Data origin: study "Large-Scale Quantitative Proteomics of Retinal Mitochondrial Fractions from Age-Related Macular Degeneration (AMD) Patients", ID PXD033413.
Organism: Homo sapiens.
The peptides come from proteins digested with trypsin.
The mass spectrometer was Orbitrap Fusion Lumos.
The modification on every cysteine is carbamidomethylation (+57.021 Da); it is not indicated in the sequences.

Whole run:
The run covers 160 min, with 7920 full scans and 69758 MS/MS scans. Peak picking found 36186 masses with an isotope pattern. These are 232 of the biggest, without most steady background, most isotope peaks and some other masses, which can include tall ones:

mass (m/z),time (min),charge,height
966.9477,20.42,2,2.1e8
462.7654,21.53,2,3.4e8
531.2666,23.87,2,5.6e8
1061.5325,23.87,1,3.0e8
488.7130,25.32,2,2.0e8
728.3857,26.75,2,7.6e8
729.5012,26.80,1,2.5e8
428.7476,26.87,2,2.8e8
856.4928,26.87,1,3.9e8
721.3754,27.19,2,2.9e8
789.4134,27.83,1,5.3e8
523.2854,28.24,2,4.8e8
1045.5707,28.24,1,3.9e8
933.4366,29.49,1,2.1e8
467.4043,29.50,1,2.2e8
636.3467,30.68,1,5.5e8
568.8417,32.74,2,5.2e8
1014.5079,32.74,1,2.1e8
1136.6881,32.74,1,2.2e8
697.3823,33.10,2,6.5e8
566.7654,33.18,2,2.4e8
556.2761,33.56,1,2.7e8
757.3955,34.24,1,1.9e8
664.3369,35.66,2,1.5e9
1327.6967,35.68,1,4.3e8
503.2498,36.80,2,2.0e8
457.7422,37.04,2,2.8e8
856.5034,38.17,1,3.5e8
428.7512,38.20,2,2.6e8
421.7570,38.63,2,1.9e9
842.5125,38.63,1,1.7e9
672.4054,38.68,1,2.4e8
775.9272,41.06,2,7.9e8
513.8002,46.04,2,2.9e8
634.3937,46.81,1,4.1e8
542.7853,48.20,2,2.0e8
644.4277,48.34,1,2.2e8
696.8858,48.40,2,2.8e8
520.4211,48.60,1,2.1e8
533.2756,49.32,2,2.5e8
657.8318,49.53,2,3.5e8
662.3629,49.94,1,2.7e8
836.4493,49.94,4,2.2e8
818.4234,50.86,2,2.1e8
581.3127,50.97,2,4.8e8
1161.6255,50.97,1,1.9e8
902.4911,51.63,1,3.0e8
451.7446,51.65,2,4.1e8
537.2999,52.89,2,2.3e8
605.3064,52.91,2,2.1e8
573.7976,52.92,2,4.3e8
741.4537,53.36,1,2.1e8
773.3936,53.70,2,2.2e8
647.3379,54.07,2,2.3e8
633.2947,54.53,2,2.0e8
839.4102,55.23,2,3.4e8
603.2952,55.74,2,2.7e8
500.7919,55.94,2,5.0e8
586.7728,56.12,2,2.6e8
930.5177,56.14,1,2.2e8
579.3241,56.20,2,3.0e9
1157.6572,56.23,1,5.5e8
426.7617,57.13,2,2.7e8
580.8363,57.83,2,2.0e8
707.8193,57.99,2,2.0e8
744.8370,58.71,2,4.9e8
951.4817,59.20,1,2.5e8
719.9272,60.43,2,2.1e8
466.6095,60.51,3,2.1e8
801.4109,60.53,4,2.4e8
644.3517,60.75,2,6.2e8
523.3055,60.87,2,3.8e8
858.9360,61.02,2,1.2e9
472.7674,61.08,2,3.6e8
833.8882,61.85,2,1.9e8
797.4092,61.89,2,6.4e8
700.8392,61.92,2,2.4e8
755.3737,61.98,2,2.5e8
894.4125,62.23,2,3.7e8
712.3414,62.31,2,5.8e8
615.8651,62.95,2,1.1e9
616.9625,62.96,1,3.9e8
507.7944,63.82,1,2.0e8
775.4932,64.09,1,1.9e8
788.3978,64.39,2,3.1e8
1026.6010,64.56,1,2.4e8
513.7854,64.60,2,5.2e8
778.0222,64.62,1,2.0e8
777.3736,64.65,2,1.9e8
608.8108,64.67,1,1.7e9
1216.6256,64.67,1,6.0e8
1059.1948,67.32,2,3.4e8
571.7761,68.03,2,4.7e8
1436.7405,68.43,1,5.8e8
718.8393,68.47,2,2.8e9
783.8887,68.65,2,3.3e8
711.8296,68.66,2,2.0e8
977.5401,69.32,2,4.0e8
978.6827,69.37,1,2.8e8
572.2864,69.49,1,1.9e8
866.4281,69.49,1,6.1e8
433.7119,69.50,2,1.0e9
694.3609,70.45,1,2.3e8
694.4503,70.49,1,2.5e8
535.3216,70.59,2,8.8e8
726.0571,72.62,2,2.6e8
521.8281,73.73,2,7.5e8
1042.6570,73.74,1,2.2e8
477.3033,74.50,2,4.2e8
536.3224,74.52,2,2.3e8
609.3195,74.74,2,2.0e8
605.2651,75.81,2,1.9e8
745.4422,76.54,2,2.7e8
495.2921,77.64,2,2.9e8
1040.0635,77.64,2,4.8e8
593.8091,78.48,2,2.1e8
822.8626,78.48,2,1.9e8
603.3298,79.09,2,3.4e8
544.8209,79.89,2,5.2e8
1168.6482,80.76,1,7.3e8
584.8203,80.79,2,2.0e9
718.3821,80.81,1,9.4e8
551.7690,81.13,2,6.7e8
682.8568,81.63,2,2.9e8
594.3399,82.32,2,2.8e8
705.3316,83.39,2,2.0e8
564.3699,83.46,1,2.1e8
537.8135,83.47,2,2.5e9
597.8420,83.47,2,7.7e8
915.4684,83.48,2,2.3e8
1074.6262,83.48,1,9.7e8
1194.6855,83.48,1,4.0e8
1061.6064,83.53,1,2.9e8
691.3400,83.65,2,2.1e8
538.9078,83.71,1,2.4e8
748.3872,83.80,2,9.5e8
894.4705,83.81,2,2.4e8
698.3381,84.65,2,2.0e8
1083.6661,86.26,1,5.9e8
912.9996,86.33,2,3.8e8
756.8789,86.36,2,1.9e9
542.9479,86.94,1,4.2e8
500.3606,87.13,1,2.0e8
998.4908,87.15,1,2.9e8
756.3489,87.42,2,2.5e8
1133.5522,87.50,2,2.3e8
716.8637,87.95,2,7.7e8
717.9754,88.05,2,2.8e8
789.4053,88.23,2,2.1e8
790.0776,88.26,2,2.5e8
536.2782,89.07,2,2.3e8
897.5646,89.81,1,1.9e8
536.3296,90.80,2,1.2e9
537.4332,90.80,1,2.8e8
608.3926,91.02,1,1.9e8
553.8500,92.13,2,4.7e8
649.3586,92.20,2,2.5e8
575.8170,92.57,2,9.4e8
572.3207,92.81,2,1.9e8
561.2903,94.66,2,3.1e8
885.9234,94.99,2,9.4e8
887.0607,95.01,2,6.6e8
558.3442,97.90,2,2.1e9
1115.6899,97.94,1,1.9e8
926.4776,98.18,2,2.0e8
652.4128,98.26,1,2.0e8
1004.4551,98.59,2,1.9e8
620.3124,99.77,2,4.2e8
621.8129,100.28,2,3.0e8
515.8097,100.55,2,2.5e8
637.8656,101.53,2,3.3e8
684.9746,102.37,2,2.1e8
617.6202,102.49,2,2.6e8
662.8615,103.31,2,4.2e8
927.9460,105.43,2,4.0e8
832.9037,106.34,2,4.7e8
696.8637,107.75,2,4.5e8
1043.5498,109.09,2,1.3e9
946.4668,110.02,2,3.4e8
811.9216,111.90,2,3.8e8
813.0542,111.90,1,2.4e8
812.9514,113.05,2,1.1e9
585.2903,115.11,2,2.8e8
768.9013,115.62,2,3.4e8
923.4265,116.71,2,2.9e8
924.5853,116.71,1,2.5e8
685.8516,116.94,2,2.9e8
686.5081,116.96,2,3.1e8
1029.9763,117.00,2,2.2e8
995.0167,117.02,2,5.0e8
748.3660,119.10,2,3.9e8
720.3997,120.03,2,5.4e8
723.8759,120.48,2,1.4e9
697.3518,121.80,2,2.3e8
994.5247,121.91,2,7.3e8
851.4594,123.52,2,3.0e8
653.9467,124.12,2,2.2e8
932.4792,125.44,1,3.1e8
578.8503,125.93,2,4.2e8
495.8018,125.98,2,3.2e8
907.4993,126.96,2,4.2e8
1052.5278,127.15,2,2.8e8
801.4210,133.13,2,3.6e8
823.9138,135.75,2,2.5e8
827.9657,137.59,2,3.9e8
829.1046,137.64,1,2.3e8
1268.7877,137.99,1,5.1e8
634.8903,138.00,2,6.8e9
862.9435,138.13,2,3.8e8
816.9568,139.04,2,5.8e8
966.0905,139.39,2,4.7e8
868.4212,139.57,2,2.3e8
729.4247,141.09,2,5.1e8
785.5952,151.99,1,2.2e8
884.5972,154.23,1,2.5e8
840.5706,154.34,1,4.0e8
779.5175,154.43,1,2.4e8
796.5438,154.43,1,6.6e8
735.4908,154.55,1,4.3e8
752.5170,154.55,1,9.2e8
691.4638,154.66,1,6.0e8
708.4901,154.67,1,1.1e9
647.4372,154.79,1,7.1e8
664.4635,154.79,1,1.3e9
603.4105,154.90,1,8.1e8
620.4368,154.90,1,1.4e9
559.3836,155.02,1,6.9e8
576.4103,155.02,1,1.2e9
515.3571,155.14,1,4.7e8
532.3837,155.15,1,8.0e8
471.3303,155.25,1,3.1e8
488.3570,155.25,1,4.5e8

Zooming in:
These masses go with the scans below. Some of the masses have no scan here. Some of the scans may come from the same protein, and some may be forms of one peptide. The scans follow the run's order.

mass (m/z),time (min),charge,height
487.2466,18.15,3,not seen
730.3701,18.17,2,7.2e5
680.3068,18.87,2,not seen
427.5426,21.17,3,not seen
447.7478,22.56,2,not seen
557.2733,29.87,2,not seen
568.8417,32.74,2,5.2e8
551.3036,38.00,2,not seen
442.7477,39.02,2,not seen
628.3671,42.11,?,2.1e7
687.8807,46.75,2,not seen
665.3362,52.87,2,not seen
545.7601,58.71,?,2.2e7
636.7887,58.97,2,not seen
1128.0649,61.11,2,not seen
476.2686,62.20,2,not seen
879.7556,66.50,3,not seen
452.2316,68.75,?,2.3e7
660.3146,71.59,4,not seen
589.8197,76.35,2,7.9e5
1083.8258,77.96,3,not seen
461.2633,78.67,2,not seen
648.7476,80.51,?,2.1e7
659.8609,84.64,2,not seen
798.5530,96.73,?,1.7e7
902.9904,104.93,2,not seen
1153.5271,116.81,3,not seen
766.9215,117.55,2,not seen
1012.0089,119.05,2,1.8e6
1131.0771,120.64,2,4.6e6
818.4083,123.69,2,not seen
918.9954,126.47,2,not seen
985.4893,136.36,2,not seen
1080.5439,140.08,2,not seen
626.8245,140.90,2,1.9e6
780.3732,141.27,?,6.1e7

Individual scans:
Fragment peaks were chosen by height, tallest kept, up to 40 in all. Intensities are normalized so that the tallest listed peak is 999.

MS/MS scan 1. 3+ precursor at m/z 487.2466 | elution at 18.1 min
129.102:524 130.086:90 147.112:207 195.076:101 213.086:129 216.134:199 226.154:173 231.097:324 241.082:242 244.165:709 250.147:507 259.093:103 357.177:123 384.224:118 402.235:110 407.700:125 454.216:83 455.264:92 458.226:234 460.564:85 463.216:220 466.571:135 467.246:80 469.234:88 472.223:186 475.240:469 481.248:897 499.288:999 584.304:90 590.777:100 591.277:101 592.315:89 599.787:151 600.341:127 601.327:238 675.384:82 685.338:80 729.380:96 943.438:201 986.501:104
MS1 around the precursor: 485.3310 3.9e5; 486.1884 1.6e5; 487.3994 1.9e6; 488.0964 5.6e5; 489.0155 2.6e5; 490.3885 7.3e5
Possible peptides:
* EESKKEETPGTPK 0.99
Source protein: Translocation protein SEC62 (SEC62, Q99442)
Peaks accounted for: 129.102 -> y1-H2O, 130.086 -> y1-NH3, 147.112 -> y1, 216.134 -> SK internal, 226.154 -> y2-H2O, 231.097 -> a2, 241.082 -> b2-H2O, 244.165 -> y2, 250.147 -> y5(2+), 259.093 -> b2, 357.177 -> b6-H2O(2+), 384.224 -> y4-H2O, 402.235 -> y4, 472.223 -> b8-H2O(2+), 481.248 -> prec-H2O(3+), 499.288 -> y5, 584.304 -> b5-H2O, 592.315 -> y11-H2O(2+), 599.787 -> b11-H2O(2+), 600.341 -> y6, 601.327 -> y11(2+), 729.380 -> y7, 943.438 -> b8-H2O, 986.501 -> y9

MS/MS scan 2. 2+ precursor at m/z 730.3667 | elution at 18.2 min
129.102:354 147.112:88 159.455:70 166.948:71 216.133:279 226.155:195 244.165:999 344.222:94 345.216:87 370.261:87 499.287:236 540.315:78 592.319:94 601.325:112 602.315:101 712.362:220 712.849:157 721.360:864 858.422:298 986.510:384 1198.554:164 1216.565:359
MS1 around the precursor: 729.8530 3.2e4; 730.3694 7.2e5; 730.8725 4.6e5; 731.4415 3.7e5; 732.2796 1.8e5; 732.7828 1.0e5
The same neutral mass as scan 1, at another charge and at about the same time. Recurring here: scan 1's y1, y2, y5, y9 and y11(2+).
Possible peptides:
* EESKKEETPGTPK 0.99
Source protein: Translocation protein SEC62 (SEC62, Q99442)
Peaks accounted for: 129.102 -> y1-H2O, 147.112 -> y1, 216.133 -> SK internal, 226.155 -> y2-H2O, 244.165 -> y2, 345.216 -> y3, 499.287 -> y5, 592.319 -> y11-H2O(2+), 601.325 -> y11(2+), 602.315 -> b5, 712.362 -> y7-NH3, 721.360 -> prec-H2O(2+), 858.422 -> y8, 986.510 -> y9, 1198.554 -> b11-H2O, 1216.565 -> b11

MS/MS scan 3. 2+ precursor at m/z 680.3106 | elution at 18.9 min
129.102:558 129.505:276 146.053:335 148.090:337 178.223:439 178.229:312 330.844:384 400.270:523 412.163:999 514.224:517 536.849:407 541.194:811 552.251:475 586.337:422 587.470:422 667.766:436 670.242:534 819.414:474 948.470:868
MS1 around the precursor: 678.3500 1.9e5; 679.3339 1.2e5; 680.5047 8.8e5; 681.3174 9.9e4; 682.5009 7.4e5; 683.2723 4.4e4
Possible peptides:
* [-17.0265]-QYHEEKETGQK 0.90
Source protein: Endoplasmic reticulum lectin 1 (ERLEC1, Q96DZ1)
Peaks accounted for: 129.102 -> y1-H2O, 412.163 -> b3, 541.194 -> b4, 670.242 -> b5, 819.414 -> y7, 948.470 -> y8

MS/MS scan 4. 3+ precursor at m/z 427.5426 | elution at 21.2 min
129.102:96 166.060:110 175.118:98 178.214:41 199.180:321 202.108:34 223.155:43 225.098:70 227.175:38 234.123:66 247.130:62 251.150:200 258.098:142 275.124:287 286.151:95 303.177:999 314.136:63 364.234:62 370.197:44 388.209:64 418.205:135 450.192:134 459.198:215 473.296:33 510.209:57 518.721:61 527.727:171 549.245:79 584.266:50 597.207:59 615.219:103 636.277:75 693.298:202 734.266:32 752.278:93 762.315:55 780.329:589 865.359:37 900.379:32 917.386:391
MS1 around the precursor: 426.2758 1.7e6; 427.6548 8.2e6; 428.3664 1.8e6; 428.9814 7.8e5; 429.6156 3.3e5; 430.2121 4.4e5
Possible peptides:
* IIHHSGSMDQR 0.99
Source protein: 1-phosphatidylinositol 4,5-bisphosphate phosphodiesterase delta-1 (PLCD1, P51178)
Peaks accounted for: 175.118 -> y1, 199.180 -> a2, 225.098 -> HS internal, 227.175 -> b2, 251.150 -> b4(2+), 275.124 -> y4(2+), 286.151 -> y2-NH3, 303.177 -> y2, 364.234 -> b3, 388.209 -> IHH internal, 418.205 -> y3, 450.192 -> y8-H2O(2+), 459.198 -> y8(2+), 518.721 -> y9-H2O(2+), 527.727 -> y9(2+), 549.245 -> y4, 584.266 -> y10(2+), 636.277 -> y5, 693.298 -> y6, 762.315 -> y7-H2O, 780.329 -> y7, 917.386 -> y8

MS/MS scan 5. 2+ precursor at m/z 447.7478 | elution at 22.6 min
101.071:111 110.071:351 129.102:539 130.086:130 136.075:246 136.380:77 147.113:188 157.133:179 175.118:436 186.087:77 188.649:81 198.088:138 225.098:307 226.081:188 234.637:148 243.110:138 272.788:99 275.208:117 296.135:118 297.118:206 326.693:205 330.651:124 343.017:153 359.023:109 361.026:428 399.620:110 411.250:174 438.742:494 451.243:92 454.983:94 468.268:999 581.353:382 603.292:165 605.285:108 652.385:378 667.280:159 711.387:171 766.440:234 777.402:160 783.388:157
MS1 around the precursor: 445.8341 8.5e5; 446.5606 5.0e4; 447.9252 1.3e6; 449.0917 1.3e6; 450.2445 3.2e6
Possible peptides:
* QNALGHVR 0.99
Source protein: 1-acyl-sn-glycerol-3-phosphate acyltransferase epsilon (AGPAT5, Q9NUQ2)
Peaks accounted for: 101.071 -> a1, 110.071 -> H immonium, 175.118 -> y1, 186.087 -> NA internal, 225.098 -> b2-H2O, 226.081 -> b2-NH3, 234.637 -> y4(2+), 243.110 -> b2, 296.135 -> b3-H2O, 297.118 -> b3-NH3, 326.693 -> y6(2+), 411.250 -> y3, 438.742 -> prec-H2O(2+), 451.243 -> y4-NH3, 468.268 -> y4, 581.353 -> y5, 603.292 -> b6-H2O, 652.385 -> y6, 766.440 -> y7

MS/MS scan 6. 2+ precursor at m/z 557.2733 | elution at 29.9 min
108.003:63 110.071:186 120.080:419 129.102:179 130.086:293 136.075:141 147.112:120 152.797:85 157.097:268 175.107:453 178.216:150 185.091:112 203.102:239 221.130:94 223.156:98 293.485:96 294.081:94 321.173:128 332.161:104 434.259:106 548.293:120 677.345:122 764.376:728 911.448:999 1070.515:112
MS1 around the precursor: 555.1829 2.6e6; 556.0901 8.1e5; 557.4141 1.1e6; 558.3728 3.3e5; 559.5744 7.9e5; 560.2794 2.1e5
Possible peptides:
* TTFSENLSSK 0.99
Source protein: Bridge-like lipid transfer protein family member 1 (BLTP1, Q2LD37)
Peaks accounted for: 120.080 -> F immonium, 129.102 -> y1-H2O, 130.086 -> y1-NH3, 147.112 -> y1, 175.107 -> a2, 185.091 -> b2-H2O, 203.102 -> b2, 321.173 -> y3, 332.161 -> b3-H2O, 434.259 -> y4, 677.345 -> y6, 764.376 -> y7, 911.448 -> y8

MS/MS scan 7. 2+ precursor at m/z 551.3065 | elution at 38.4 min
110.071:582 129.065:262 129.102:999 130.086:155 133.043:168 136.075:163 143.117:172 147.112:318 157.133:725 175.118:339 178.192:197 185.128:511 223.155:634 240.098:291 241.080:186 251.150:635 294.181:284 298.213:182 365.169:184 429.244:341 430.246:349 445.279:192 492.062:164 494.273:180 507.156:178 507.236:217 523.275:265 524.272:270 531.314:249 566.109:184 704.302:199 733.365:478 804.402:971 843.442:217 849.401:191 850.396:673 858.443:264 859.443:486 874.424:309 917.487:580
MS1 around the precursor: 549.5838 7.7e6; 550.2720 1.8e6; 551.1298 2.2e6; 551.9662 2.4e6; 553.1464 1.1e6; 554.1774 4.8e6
Possible peptides:
* ALLACQGQLK 0.99
Source protein: Intermembrane lipid transfer protein VPS13D (VPS13D, Q5THJ4)
Peaks accounted for: 129.102 -> y1-H2O, 130.086 -> y1-NH3, 133.043 -> C(cam) immonium, 147.112 -> y1, 157.133 -> a2, 185.128 -> b2, 298.213 -> b3, 445.279 -> y4, 733.365 -> y6, 804.402 -> y7, 917.487 -> y8

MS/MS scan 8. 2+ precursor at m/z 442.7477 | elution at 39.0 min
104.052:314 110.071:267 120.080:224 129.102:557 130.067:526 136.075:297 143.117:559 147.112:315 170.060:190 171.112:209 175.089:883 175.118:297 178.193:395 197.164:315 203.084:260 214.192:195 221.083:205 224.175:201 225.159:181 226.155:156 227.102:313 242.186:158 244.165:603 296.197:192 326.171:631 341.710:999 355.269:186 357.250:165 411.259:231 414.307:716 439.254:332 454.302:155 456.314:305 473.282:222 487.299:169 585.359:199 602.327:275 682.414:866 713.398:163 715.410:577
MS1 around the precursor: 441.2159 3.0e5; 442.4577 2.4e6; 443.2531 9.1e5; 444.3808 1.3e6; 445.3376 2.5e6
Possible peptides:
* MAPEVLPK 0.99
Source protein: Cytochrome c oxidase subunit 6C (COX6C, P09669)
Peaks accounted for: 104.052 -> M immonium, 129.102 -> y1-H2O, 147.112 -> y1, 175.089 -> a2, 203.084 -> b2, 226.155 -> y2-H2O, 244.165 -> y2, 326.171 -> PEV internal, 341.710 -> y6(2+), 357.250 -> y3, 439.254 -> PEVL internal, 456.314 -> y4, 585.359 -> y5, 682.414 -> y6

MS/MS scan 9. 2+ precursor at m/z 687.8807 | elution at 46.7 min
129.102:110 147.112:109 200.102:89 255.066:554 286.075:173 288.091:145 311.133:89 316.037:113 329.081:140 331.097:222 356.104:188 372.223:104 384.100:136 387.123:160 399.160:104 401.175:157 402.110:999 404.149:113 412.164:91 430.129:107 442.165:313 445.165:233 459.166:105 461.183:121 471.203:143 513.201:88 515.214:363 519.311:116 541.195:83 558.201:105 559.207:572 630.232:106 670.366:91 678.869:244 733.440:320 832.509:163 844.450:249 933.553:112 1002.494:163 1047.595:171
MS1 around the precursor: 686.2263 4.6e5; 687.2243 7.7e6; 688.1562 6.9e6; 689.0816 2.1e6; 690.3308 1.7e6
Possible peptides:
* QAQNTVTLATSIK 0.99
Source protein: Citramalyl-CoA lyase, mitochondrial (CLYBL, Q8N0X4)
Peaks accounted for: 129.102 -> y1-H2O, 147.112 -> y1, 200.102 -> b2, 311.133 -> b3-NH3, 519.311 -> y5, 678.869 -> prec-H2O(2+), 733.440 -> y7, 832.509 -> y8, 933.553 -> y9, 1047.595 -> y10

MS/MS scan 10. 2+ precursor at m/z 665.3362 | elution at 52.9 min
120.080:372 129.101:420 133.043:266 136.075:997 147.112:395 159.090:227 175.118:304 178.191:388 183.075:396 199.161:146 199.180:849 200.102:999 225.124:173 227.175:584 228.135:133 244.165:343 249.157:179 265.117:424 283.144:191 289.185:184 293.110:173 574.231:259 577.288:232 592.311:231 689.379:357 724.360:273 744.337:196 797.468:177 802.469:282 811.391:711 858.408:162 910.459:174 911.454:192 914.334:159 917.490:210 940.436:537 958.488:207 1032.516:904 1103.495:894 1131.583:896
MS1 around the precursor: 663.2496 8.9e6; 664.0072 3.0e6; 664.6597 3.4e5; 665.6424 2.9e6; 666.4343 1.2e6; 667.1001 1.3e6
Possible peptides:
* LLYESFSNQTK 0.99
Source protein: Intermembrane lipid transfer protein VPS13D (VPS13D, Q5THJ4)
Peaks accounted for: 120.080 -> F immonium, 129.101 -> y1-H2O, 136.075 -> Y immonium, 147.112 -> y1, 199.180 -> a2, 227.175 -> b2, 577.288 -> y5, 724.360 -> y6, 811.391 -> y7, 940.436 -> y8, 1103.495 -> y9

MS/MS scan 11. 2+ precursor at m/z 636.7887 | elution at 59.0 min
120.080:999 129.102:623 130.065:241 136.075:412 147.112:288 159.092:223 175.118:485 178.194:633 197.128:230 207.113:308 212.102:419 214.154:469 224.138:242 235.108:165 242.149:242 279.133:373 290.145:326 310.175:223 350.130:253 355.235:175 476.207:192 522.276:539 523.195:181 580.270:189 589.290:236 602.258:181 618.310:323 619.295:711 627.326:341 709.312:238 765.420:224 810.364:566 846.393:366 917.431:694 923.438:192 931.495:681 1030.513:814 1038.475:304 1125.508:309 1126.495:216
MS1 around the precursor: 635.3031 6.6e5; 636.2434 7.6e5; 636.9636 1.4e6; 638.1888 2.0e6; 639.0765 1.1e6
Possible peptides:
* FSDLTEEEFR 0.99
Source protein: Cathepsin F (CTSF, Q9UBX1)
Peaks accounted for: 120.080 -> F immonium, 175.118 -> y1, 207.113 -> a2, 235.108 -> b2, 350.130 -> b3, 580.270 -> y4, 709.312 -> y5, 810.364 -> y6, 923.438 -> y7, 1038.475 -> y8, 1125.508 -> y9

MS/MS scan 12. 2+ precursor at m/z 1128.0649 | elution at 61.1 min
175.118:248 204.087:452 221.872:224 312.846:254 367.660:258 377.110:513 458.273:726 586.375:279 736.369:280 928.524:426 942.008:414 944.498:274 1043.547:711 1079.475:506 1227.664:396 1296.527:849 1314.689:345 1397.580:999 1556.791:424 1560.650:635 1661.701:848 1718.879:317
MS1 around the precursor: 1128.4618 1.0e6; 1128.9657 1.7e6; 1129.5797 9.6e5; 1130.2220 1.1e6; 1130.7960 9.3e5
Possible peptides:
* TVTSFYNQSAIDAAAEKPSVR 0.90
Source protein: Branched-chain alpha-ketoacid dehydrogenase kinase (BCKDK, O14874)
Peaks accounted for: 175.118 -> y1, 458.273 -> y4, 586.375 -> y5, 928.524 -> y9, 1043.547 -> y10, 1227.664 -> y12, 1314.689 -> y13, 1556.791 -> y15
Apparently also in the isolation window: TCDAFTYTGCGGNDNNFVSR/2 at m/z 1128.46, with 377.110 -> b3, 736.369 -> y6, 1296.527 -> y12, 1397.580 -> y13, 1560.650 -> y14, 1661.701 -> y15

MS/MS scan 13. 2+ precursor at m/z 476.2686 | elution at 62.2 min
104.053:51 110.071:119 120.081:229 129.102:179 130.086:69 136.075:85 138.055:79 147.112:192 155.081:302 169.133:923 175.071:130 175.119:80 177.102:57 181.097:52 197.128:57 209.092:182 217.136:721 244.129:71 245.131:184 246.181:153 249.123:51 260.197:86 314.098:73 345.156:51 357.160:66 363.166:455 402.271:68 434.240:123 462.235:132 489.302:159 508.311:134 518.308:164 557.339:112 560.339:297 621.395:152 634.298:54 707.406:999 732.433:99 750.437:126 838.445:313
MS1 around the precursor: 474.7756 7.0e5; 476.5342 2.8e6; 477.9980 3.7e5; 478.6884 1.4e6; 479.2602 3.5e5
Possible peptides:
* LMFASGVVK 0.99
Source protein: Lipase maturation factor 2 (LMF2, Q9BU23)
Peaks accounted for: 104.053 -> M immonium, 120.081 -> F immonium, 129.102 -> y1-H2O, 130.086 -> y1-NH3, 147.112 -> y1, 217.136 -> a2, 244.129 -> SGV internal, 245.131 -> b2, 246.181 -> y2, 363.166 -> FASG internal, 402.271 -> y4, 489.302 -> y5, 560.339 -> y6, 707.406 -> y7, 838.445 -> y8

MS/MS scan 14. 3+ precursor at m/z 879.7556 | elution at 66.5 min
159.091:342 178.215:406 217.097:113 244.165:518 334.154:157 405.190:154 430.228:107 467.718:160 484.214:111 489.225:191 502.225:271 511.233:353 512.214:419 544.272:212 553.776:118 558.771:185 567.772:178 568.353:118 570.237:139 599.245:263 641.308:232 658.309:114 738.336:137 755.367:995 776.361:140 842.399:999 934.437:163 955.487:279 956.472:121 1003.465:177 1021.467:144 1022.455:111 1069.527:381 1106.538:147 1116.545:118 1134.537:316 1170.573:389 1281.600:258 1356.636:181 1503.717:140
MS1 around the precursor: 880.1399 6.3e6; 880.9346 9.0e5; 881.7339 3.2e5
Possible peptides:
* FNGGGHINHSIFWTNLSPNGGGEPK 0.99
Source protein: Superoxide dismutase [Mn], mitochondrial (SOD2, P04179)
Peaks accounted for: 159.091 -> W immonium, 244.165 -> y2, 334.154 -> FW internal, 430.228 -> y4, 467.718 -> b9(2+), 502.225 -> b10-H2O(2+), 511.233 -> b10(2+), 544.272 -> y6, 558.771 -> b11-H2O(2+), 567.772 -> b11(2+), 570.237 -> b6, 641.308 -> b12(2+), 658.309 -> y7, 738.336 -> y8-NH3, 755.367 -> y8, 776.361 -> b14-NH3(2+), 842.399 -> y9, 934.437 -> b9, 955.487 -> y10, 1003.465 -> b10-H2O, 1021.467 -> b10, 1069.527 -> y11, 1116.545 -> b11-H2O, 1134.537 -> b11, 1170.573 -> y12, 1281.600 -> b12, 1356.636 -> y13, 1503.717 -> y14

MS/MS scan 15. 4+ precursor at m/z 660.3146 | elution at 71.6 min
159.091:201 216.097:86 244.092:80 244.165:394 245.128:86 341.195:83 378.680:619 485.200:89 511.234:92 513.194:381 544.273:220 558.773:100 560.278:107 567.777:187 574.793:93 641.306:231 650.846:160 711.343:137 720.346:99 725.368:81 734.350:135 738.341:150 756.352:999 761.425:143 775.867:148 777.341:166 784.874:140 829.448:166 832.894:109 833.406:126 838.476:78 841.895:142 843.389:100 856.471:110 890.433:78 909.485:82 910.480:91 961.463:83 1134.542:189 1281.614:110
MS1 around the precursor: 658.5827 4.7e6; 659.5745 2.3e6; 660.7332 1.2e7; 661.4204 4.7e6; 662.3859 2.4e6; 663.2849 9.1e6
Compared with scan 14, this peptide measures about 0.98 Da heavier. Recurring here: that scan's b10(2+), b11, b11(2+), b12, b12(2+), y2 and y6. Moved by the same mass: scan 14's y8 to 756.352, y9 to 843.389.
Possible peptides:
* FNGGGHINHSIFWTNLSPN[+0.9840]GGGEPK 0.90
Source protein: Superoxide dismutase [Mn], mitochondrial (SOD2, P04179)
Peaks accounted for: 159.091 -> W immonium, 216.097 -> TN internal, 244.092 -> GGE internal, 244.165 -> y2, 378.680 -> y8(2+), 511.234 -> b10(2+), 513.194 -> PN[+0.9840]GGGE internal, 544.273 -> y6, 558.773 -> b11-H2O(2+), 567.777 -> b11(2+), 641.306 -> b12(2+), 734.350 -> b13(2+), 738.341 -> y8-H2O, 756.352 -> y8, 775.867 -> b14-H2O(2+), 784.874 -> b14(2+), 832.894 -> b15-H2O(2+), 841.895 -> b15(2+), 843.389 -> y9, 1134.542 -> b11, 1281.614 -> b12

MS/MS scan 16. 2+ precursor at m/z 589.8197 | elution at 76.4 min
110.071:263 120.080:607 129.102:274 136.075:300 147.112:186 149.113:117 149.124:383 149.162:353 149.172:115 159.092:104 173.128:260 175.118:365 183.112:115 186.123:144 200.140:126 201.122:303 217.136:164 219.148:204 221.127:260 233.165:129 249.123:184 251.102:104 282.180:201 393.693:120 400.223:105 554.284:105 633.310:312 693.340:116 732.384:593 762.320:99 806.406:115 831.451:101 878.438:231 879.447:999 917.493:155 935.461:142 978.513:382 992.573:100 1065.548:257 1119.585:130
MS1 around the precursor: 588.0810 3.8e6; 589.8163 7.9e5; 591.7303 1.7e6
Possible peptides:
* LSVFVNNMVR 0.99
Source protein: Cathepsin F (CTSF, Q9UBX1)
Peaks accounted for: 120.080 -> F immonium, 173.128 -> a2, 175.118 -> y1, 183.112 -> b2-H2O, 201.122 -> b2, 282.180 -> b3-H2O, 633.310 -> y5, 732.384 -> y6, 879.447 -> y7, 978.513 -> y8, 1065.548 -> y9

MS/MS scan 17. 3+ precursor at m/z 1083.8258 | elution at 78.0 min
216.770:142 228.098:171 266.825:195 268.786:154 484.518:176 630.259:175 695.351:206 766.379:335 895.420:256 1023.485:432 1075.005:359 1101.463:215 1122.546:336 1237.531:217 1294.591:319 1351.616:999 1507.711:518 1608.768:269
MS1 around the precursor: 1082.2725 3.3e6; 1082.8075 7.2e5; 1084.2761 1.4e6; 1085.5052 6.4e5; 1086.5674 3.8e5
Possible peptides:
* SASACSTPTHTPQDSLTGVGGDVQEAFAQSSR 0.90
Source protein: Dystrobrevin alpha (DTNA, Q9Y4J8)
Peaks accounted for: 228.098 -> b3-H2O, 695.351 -> y6, 766.379 -> y7, 895.420 -> y8, 1023.485 -> y9, 1075.005 -> y21(2+), 1101.463 -> b11, 1122.546 -> y10, 1294.591 -> y12, 1351.616 -> y13, 1507.711 -> y15, 1608.768 -> y16

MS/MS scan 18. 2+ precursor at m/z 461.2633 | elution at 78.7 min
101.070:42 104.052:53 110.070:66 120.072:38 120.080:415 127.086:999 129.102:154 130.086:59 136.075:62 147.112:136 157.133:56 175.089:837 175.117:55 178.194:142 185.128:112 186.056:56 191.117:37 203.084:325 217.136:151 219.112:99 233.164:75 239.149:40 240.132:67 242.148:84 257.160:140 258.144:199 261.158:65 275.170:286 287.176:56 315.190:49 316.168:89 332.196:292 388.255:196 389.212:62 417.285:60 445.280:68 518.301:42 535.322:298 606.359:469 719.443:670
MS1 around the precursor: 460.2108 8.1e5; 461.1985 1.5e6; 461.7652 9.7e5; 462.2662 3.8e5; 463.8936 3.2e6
Possible peptides:
* AMLAFLQK 0.99
Source protein: Platelet-activating factor acetylhydrolase 2, cytoplasmic (PAFAH2, Q99487)
Peaks accounted for: 101.070 -> Q immonium, 104.052 -> M immonium, 120.080 -> F immonium, 129.102 -> y1-H2O, 130.086 -> y1-NH3, 147.112 -> y1, 157.133 -> LA-CO internal, 175.089 -> a2, 185.128 -> LA internal, 191.117 -> AF-CO internal, 203.084 -> b2, 219.112 -> AF internal, 233.164 -> FL-CO internal, 242.148 -> LQ internal, 257.160 -> y2-H2O, 258.144 -> y2-NH3, 261.158 -> FL internal, 275.170 -> y2, 316.168 -> b3, 332.196 -> LAF internal, 388.255 -> y3, 445.280 -> LAFL internal, 518.301 -> y4-NH3, 535.322 -> y4, 606.359 -> y5, 719.443 -> y6

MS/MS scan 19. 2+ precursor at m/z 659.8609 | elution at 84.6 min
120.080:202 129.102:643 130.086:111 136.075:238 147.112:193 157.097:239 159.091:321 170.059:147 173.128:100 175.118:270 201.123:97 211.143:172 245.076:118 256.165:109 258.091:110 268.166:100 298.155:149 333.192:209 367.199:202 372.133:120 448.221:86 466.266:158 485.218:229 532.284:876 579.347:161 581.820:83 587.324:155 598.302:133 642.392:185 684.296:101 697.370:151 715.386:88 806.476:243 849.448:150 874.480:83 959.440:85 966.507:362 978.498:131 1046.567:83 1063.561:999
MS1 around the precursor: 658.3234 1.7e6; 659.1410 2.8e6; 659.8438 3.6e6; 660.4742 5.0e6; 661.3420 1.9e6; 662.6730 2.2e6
Possible peptides:
* GVVPCNILVGYK 0.99
Source protein: Serine incorporator 1 (SERINC1, Q9NRX5)
Peaks accounted for: 129.102 -> a2, 130.086 -> y1-NH3, 136.075 -> Y immonium, 147.112 -> y1, 157.097 -> b2, 256.165 -> b3, 258.091 -> PC internal, 367.199 -> y3, 372.133 -> PCN internal, 466.266 -> y4, 485.218 -> PCNI internal, 532.284 -> y9(2+), 579.347 -> y5, 581.820 -> y10(2+), 598.302 -> PCNIL internal, 697.370 -> PCNILV internal, 806.476 -> y7, 966.507 -> y8, 1063.561 -> y9

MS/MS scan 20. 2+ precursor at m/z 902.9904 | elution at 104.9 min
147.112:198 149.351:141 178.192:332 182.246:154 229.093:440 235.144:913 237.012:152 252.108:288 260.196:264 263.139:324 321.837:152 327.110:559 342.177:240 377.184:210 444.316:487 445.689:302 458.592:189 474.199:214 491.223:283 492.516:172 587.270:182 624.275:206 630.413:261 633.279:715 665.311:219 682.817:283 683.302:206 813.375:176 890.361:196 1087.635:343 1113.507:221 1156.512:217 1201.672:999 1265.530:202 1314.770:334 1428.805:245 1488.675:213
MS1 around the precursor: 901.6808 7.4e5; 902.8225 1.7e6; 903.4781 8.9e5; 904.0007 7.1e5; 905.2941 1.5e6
Possible peptides:
* YVNNLNTDQLSVALLK 0.99
Source protein: Intermembrane lipid transfer protein VPS13D (VPS13D, Q5THJ4)
Peaks accounted for: 147.112 -> y1, 229.093 -> NN internal, 235.144 -> a2, 260.196 -> y2, 263.139 -> b2, 342.177 -> NNL internal, 377.184 -> b3, 444.316 -> y4, 474.199 -> b4-NH3, 491.223 -> b4, 630.413 -> y6, 1087.635 -> y10, 1201.672 -> y11, 1314.770 -> y12, 1428.805 -> y13

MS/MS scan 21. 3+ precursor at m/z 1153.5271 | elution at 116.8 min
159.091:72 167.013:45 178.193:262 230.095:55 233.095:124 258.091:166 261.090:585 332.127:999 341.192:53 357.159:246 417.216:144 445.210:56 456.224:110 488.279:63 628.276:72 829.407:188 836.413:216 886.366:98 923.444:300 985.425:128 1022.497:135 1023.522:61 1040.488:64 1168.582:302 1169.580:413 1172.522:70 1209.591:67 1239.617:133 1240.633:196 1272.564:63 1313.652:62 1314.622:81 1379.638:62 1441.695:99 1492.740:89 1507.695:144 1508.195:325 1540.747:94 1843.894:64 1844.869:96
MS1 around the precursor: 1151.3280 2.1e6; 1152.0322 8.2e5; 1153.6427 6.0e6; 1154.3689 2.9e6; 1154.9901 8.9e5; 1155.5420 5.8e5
Possible peptides:
* MEAIPCVVGDEEVWTSDVQYQVSPFNHGHK 0.90
Source protein: Delta-1-pyrroline-5-carboxylate dehydrogenase, mitochondrial (ALDH4A1, P30038)
Peaks accounted for: 159.091 -> W immonium, 230.095 -> PC-CO internal, 233.095 -> a2, 258.091 -> PC internal, 261.090 -> b2, 332.127 -> b3, 341.192 -> y3, 357.159 -> PCV internal, 417.216 -> a4, 445.210 -> b4, 456.224 -> PCVV internal, 628.276 -> PCVVGD internal, 836.413 -> y7, 923.444 -> y8, 1441.695 -> y12, 1507.695 -> y26(2+), 1508.195 -> y26(2+) M+1, 1540.747 -> y13

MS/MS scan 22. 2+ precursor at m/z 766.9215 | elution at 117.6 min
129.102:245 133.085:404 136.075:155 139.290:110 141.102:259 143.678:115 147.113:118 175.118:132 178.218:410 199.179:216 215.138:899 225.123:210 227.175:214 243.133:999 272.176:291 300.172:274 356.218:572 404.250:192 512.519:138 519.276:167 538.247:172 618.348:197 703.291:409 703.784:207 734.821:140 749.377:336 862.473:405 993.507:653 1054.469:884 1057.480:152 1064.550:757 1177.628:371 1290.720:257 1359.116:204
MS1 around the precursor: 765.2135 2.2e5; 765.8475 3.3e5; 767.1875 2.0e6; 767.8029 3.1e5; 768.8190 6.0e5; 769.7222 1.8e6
Possible peptides:
* EILLAMLMVDKEK 0.99
Source protein: Calmodulin-like protein 4 (CALML4, Q96GE6)
Peaks accounted for: 129.102 -> y1-H2O, 147.113 -> y1, 199.179 -> IL-CO internal, 215.138 -> a2, 225.123 -> b2-H2O, 227.175 -> IL internal, 243.133 -> b2, 356.218 -> b3, 404.250 -> y3, 519.276 -> y4, 618.348 -> y5, 749.377 -> y6, 862.473 -> y7, 993.507 -> y8, 1064.550 -> y9, 1177.628 -> y10, 1290.720 -> y11

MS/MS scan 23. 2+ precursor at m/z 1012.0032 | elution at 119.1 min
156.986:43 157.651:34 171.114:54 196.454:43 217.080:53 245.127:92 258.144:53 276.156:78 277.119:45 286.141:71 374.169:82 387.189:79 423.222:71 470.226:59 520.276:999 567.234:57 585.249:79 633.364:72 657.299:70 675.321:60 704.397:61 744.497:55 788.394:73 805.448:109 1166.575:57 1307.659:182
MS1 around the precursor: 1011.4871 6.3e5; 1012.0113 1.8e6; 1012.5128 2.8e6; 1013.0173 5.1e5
Possible peptides:
* GLDTTDIGTCAITAIPFEK 0.99
Source protein: Bridge-like lipid transfer protein family member 1 (BLTP1, Q2LD37)
Peaks accounted for: 171.114 -> b2, 217.080 -> DT internal, 245.127 -> PF internal, 258.144 -> a3, 276.156 -> y2, 277.119 -> FE internal, 286.141 -> b3, 374.169 -> PFE internal, 387.189 -> b4, 423.222 -> y3, 470.226 -> b5-H2O, 520.276 -> y4, 585.249 -> b6-H2O, 633.364 -> y5, 704.397 -> y6, 805.448 -> y7, 1307.659 -> y12

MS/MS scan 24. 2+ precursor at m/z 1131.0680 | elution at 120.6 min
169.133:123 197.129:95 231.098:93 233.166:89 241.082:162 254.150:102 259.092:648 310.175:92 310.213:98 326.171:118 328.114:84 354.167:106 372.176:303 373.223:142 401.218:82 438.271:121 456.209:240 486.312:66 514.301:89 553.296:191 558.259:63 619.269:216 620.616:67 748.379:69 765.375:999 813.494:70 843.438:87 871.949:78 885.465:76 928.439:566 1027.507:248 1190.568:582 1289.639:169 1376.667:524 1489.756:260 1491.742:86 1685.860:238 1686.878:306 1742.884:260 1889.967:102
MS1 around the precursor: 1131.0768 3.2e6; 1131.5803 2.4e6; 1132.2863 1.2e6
Possible peptides:
* EEIFGPVLSVYVYPDDKYK 0.99
Source protein: Delta-1-pyrroline-5-carboxylate dehydrogenase, mitochondrial (ALDH4A1, P30038)
Peaks accounted for: 169.133 -> PV-CO internal, 197.129 -> PV internal, 231.098 -> a2, 241.082 -> b2-H2O, 254.150 -> GPV internal, 259.092 -> b2, 310.175 -> y2, 310.213 -> PVL internal, 328.114 -> PDD internal, 354.167 -> b3-H2O, 372.176 -> b3, 401.218 -> FGPV internal, 438.271 -> y3, 456.209 -> PDDK internal, 553.296 -> y4, 558.259 -> b5-H2O, 619.269 -> PDDKY internal, 765.375 -> y6, 843.438 -> y14(2+), 871.949 -> y15(2+), 885.465 -> b8, 928.439 -> y7, 1027.507 -> y8, 1190.568 -> y9, 1289.639 -> y10, 1376.667 -> y11, 1489.756 -> y12, 1685.860 -> y14, 1742.884 -> y15, 1889.967 -> y16

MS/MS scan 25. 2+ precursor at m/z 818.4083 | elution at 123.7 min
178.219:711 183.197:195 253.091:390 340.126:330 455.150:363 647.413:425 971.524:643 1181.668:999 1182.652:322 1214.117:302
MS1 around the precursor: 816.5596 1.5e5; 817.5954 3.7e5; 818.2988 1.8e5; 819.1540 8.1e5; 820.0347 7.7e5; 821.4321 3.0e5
Possible peptides:
* DSHDPLPSWAELLR 0.60
* something else 0.40
Source protein: Pre-B-cell leukemia transcription factor-interacting protein 1 (PBXIP1, Q96AQ6), if the peptide is right
Peaks accounted for: 253.091 -> HD internal, 340.126 -> b3, 455.150 -> b4, 971.524 -> y8, 1181.668 -> y10

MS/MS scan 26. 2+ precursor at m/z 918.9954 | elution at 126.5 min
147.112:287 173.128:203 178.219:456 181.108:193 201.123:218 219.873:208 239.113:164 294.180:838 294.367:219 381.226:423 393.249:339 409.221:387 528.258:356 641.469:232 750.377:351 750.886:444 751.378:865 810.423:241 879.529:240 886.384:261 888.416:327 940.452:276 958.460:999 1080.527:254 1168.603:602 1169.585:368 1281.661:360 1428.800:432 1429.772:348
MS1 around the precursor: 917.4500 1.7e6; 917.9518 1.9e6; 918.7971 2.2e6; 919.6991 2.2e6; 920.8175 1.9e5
Possible peptides:
* SIAHTETFAPILYVFK 0.99
Source protein: Alpha-aminoadipic semialdehyde dehydrogenase (ALDH7A1, P49419)
Peaks accounted for: 147.112 -> y1, 173.128 -> a2, 201.123 -> b2, 239.113 -> HT internal, 294.180 -> y2, 381.226 -> a4, 393.249 -> y3, 409.221 -> b4, 528.258 -> b10(2+), 810.423 -> y14-NH3(2+), 879.529 -> y7, 940.452 -> b9-H2O, 958.460 -> b9, 1168.603 -> b11, 1281.661 -> b12

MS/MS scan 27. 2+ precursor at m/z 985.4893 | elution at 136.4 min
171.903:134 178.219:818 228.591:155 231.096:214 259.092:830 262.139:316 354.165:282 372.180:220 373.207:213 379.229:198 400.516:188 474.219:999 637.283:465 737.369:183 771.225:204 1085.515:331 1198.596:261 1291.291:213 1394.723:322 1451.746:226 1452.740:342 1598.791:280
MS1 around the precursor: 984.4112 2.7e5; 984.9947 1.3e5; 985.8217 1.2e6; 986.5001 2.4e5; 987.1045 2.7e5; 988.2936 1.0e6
Compared with scan 24, this peptide measures about 291.16 Da lighter. The peaks in common include that scan's b2 and b3. Shifted by that mass: scan 24's y4 to 262.139 (y2 here), y6 to 474.219 (y4 here), y7 to 637.283 (y5 here), y11 to 1085.515 (y9 here), y12 to 1198.596 (y10 here).
Possible peptides:
* EEIFGPVLSVYVYPDDK 0.99
Source protein: Delta-1-pyrroline-5-carboxylate dehydrogenase, mitochondrial (ALDH4A1, P30038)
Peaks accounted for: 231.096 -> a2, 259.092 -> b2, 262.139 -> y2, 354.165 -> b3-H2O, 372.180 -> b3, 474.219 -> y4, 637.283 -> y5, 1085.515 -> y9, 1198.596 -> y10, 1394.723 -> y12, 1451.746 -> y13, 1452.740 -> y13 M+1, 1598.791 -> y14

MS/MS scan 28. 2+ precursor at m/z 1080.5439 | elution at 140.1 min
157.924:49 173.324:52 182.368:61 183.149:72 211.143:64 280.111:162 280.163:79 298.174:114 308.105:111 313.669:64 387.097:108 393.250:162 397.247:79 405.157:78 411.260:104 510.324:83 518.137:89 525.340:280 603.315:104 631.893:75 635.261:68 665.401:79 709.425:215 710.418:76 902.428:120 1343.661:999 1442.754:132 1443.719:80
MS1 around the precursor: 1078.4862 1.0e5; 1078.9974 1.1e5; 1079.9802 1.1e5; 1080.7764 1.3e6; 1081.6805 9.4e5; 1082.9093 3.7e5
Possible peptides:
* CFPLSLVPTEFCPSPPALK 0.90
Source protein: Complement component C7 (C7, P10643)
Peaks accounted for: 183.149 -> PL-CO internal, 211.143 -> PL internal, 280.111 -> a2, 280.163 -> PLS-H2O internal, 298.174 -> PLS internal, 308.105 -> b2, 405.157 -> b3, 411.260 -> y4-NH3, 510.324 -> PLSLV internal, 525.340 -> y5, 709.425 -> y7, 1343.661 -> y12, 1442.754 -> y13

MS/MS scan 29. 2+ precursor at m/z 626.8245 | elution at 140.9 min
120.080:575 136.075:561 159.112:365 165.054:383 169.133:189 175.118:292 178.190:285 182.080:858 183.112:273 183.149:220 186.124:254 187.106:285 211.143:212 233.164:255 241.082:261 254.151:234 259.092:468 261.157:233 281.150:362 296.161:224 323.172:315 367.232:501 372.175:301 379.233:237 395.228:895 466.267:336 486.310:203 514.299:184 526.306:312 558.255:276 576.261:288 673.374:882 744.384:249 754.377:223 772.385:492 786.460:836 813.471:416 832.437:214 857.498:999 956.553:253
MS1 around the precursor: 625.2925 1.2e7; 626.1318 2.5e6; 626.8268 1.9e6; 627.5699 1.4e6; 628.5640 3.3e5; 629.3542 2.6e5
Relative to scan 24, this peptide measures about 1008.49 Da lighter. Shared peaks include scan 24's b2 and b3. Moved by the same mass: that scan's y9 to 182.080 (y1 here), y10 to 281.150 (y2 here).
Possible peptides:
* EEIFGPVLSVY 0.99
Source protein: Delta-1-pyrroline-5-carboxylate dehydrogenase, mitochondrial (ALDH4A1, P30038)
Peaks accounted for: 120.080 -> F immonium, 136.075 -> Y immonium, 182.080 -> y1, 241.082 -> b2-H2O, 254.151 -> GPV internal, 259.092 -> b2, 281.150 -> y2, 367.232 -> GPVL internal, 372.175 -> b3, 558.255 -> b5-H2O, 576.261 -> b5, 754.377 -> b7-H2O, 772.385 -> b7

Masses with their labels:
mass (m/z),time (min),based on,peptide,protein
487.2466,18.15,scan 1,EESKKEETPGTPK,SEC62
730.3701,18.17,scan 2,EESKKEETPGTPK,SEC62
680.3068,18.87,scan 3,[-17.0265]-QYHEEKETGQK,ERLEC1
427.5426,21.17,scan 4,IIHHSGSMDQR,PLCD1
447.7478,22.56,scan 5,QNALGHVR,AGPAT5
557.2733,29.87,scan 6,TTFSENLSSK,BLTP1
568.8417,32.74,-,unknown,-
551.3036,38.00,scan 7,ALLACQGQLK,VPS13D
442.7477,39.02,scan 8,MAPEVLPK,COX6C
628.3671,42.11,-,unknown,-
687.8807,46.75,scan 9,QAQNTVTLATSIK,CLYBL
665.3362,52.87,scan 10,LLYESFSNQTK,VPS13D
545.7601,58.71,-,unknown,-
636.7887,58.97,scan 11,FSDLTEEEFR,CTSF
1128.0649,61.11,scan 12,TVTSFYNQSAIDAAAEKPSVR,BCKDK
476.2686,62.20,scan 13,LMFASGVVK,LMF2
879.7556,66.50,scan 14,FNGGGHINHSIFWTNLSPNGGGEPK,SOD2
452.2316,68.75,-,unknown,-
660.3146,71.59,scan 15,FNGGGHINHSIFWTNLSPN[+0.9840]GGGEPK,SOD2
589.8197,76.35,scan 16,LSVFVNNMVR,CTSF
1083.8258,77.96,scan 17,SASACSTPTHTPQDSLTGVGGDVQEAFAQSSR,DTNA
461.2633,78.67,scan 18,AMLAFLQK,PAFAH2
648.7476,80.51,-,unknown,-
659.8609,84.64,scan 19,GVVPCNILVGYK,SERINC1
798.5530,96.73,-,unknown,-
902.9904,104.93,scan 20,YVNNLNTDQLSVALLK,VPS13D
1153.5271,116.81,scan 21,MEAIPCVVGDEEVWTSDVQYQVSPFNHGHK,ALDH4A1
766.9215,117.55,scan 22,EILLAMLMVDKEK,CALML4
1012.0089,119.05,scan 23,GLDTTDIGTCAITAIPFEK,BLTP1
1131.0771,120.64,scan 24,EEIFGPVLSVYVYPDDKYK,ALDH4A1
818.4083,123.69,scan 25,DSHDPLPSWAELLR (uncertain),"PBXIP1, if the peptide is right"
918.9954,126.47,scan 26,SIAHTETFAPILYVFK,ALDH7A1
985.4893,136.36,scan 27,EEIFGPVLSVYVYPDDK,ALDH4A1
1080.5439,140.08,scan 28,CFPLSLVPTEFCPSPPALK,C7
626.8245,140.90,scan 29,EEIFGPVLSVY,ALDH4A1
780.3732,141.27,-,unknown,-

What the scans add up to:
- Scans 6 and 23: 2 peptides of Bridge-like lipid transfer protein family member 1 (BLTP1, Q2LD37). These scans cover residues 1674-1683 and 1833-1851 of its 5005 residues.
- Scans 7, 10 and 20: 3 peptides of Intermembrane lipid transfer protein VPS13D (VPS13D, Q5THJ4). These scans cover residues 17-32, 2320-2330 and 2658-2667 of its 4388 residues.
- Scans 11 and 16: 2 peptides of Cathepsin F (CTSF, Q9UBX1). These scans cover residues 208-217 and 236-245 of its 484 residues.
- Scans 21, 24, 27 and 29: 4 peptides of Delta-1-pyrroline-5-carboxylate dehydrogenase, mitochondrial (ALDH4A1, P30038). These scans cover residues 61-90 and 446-464 of its 563 residues.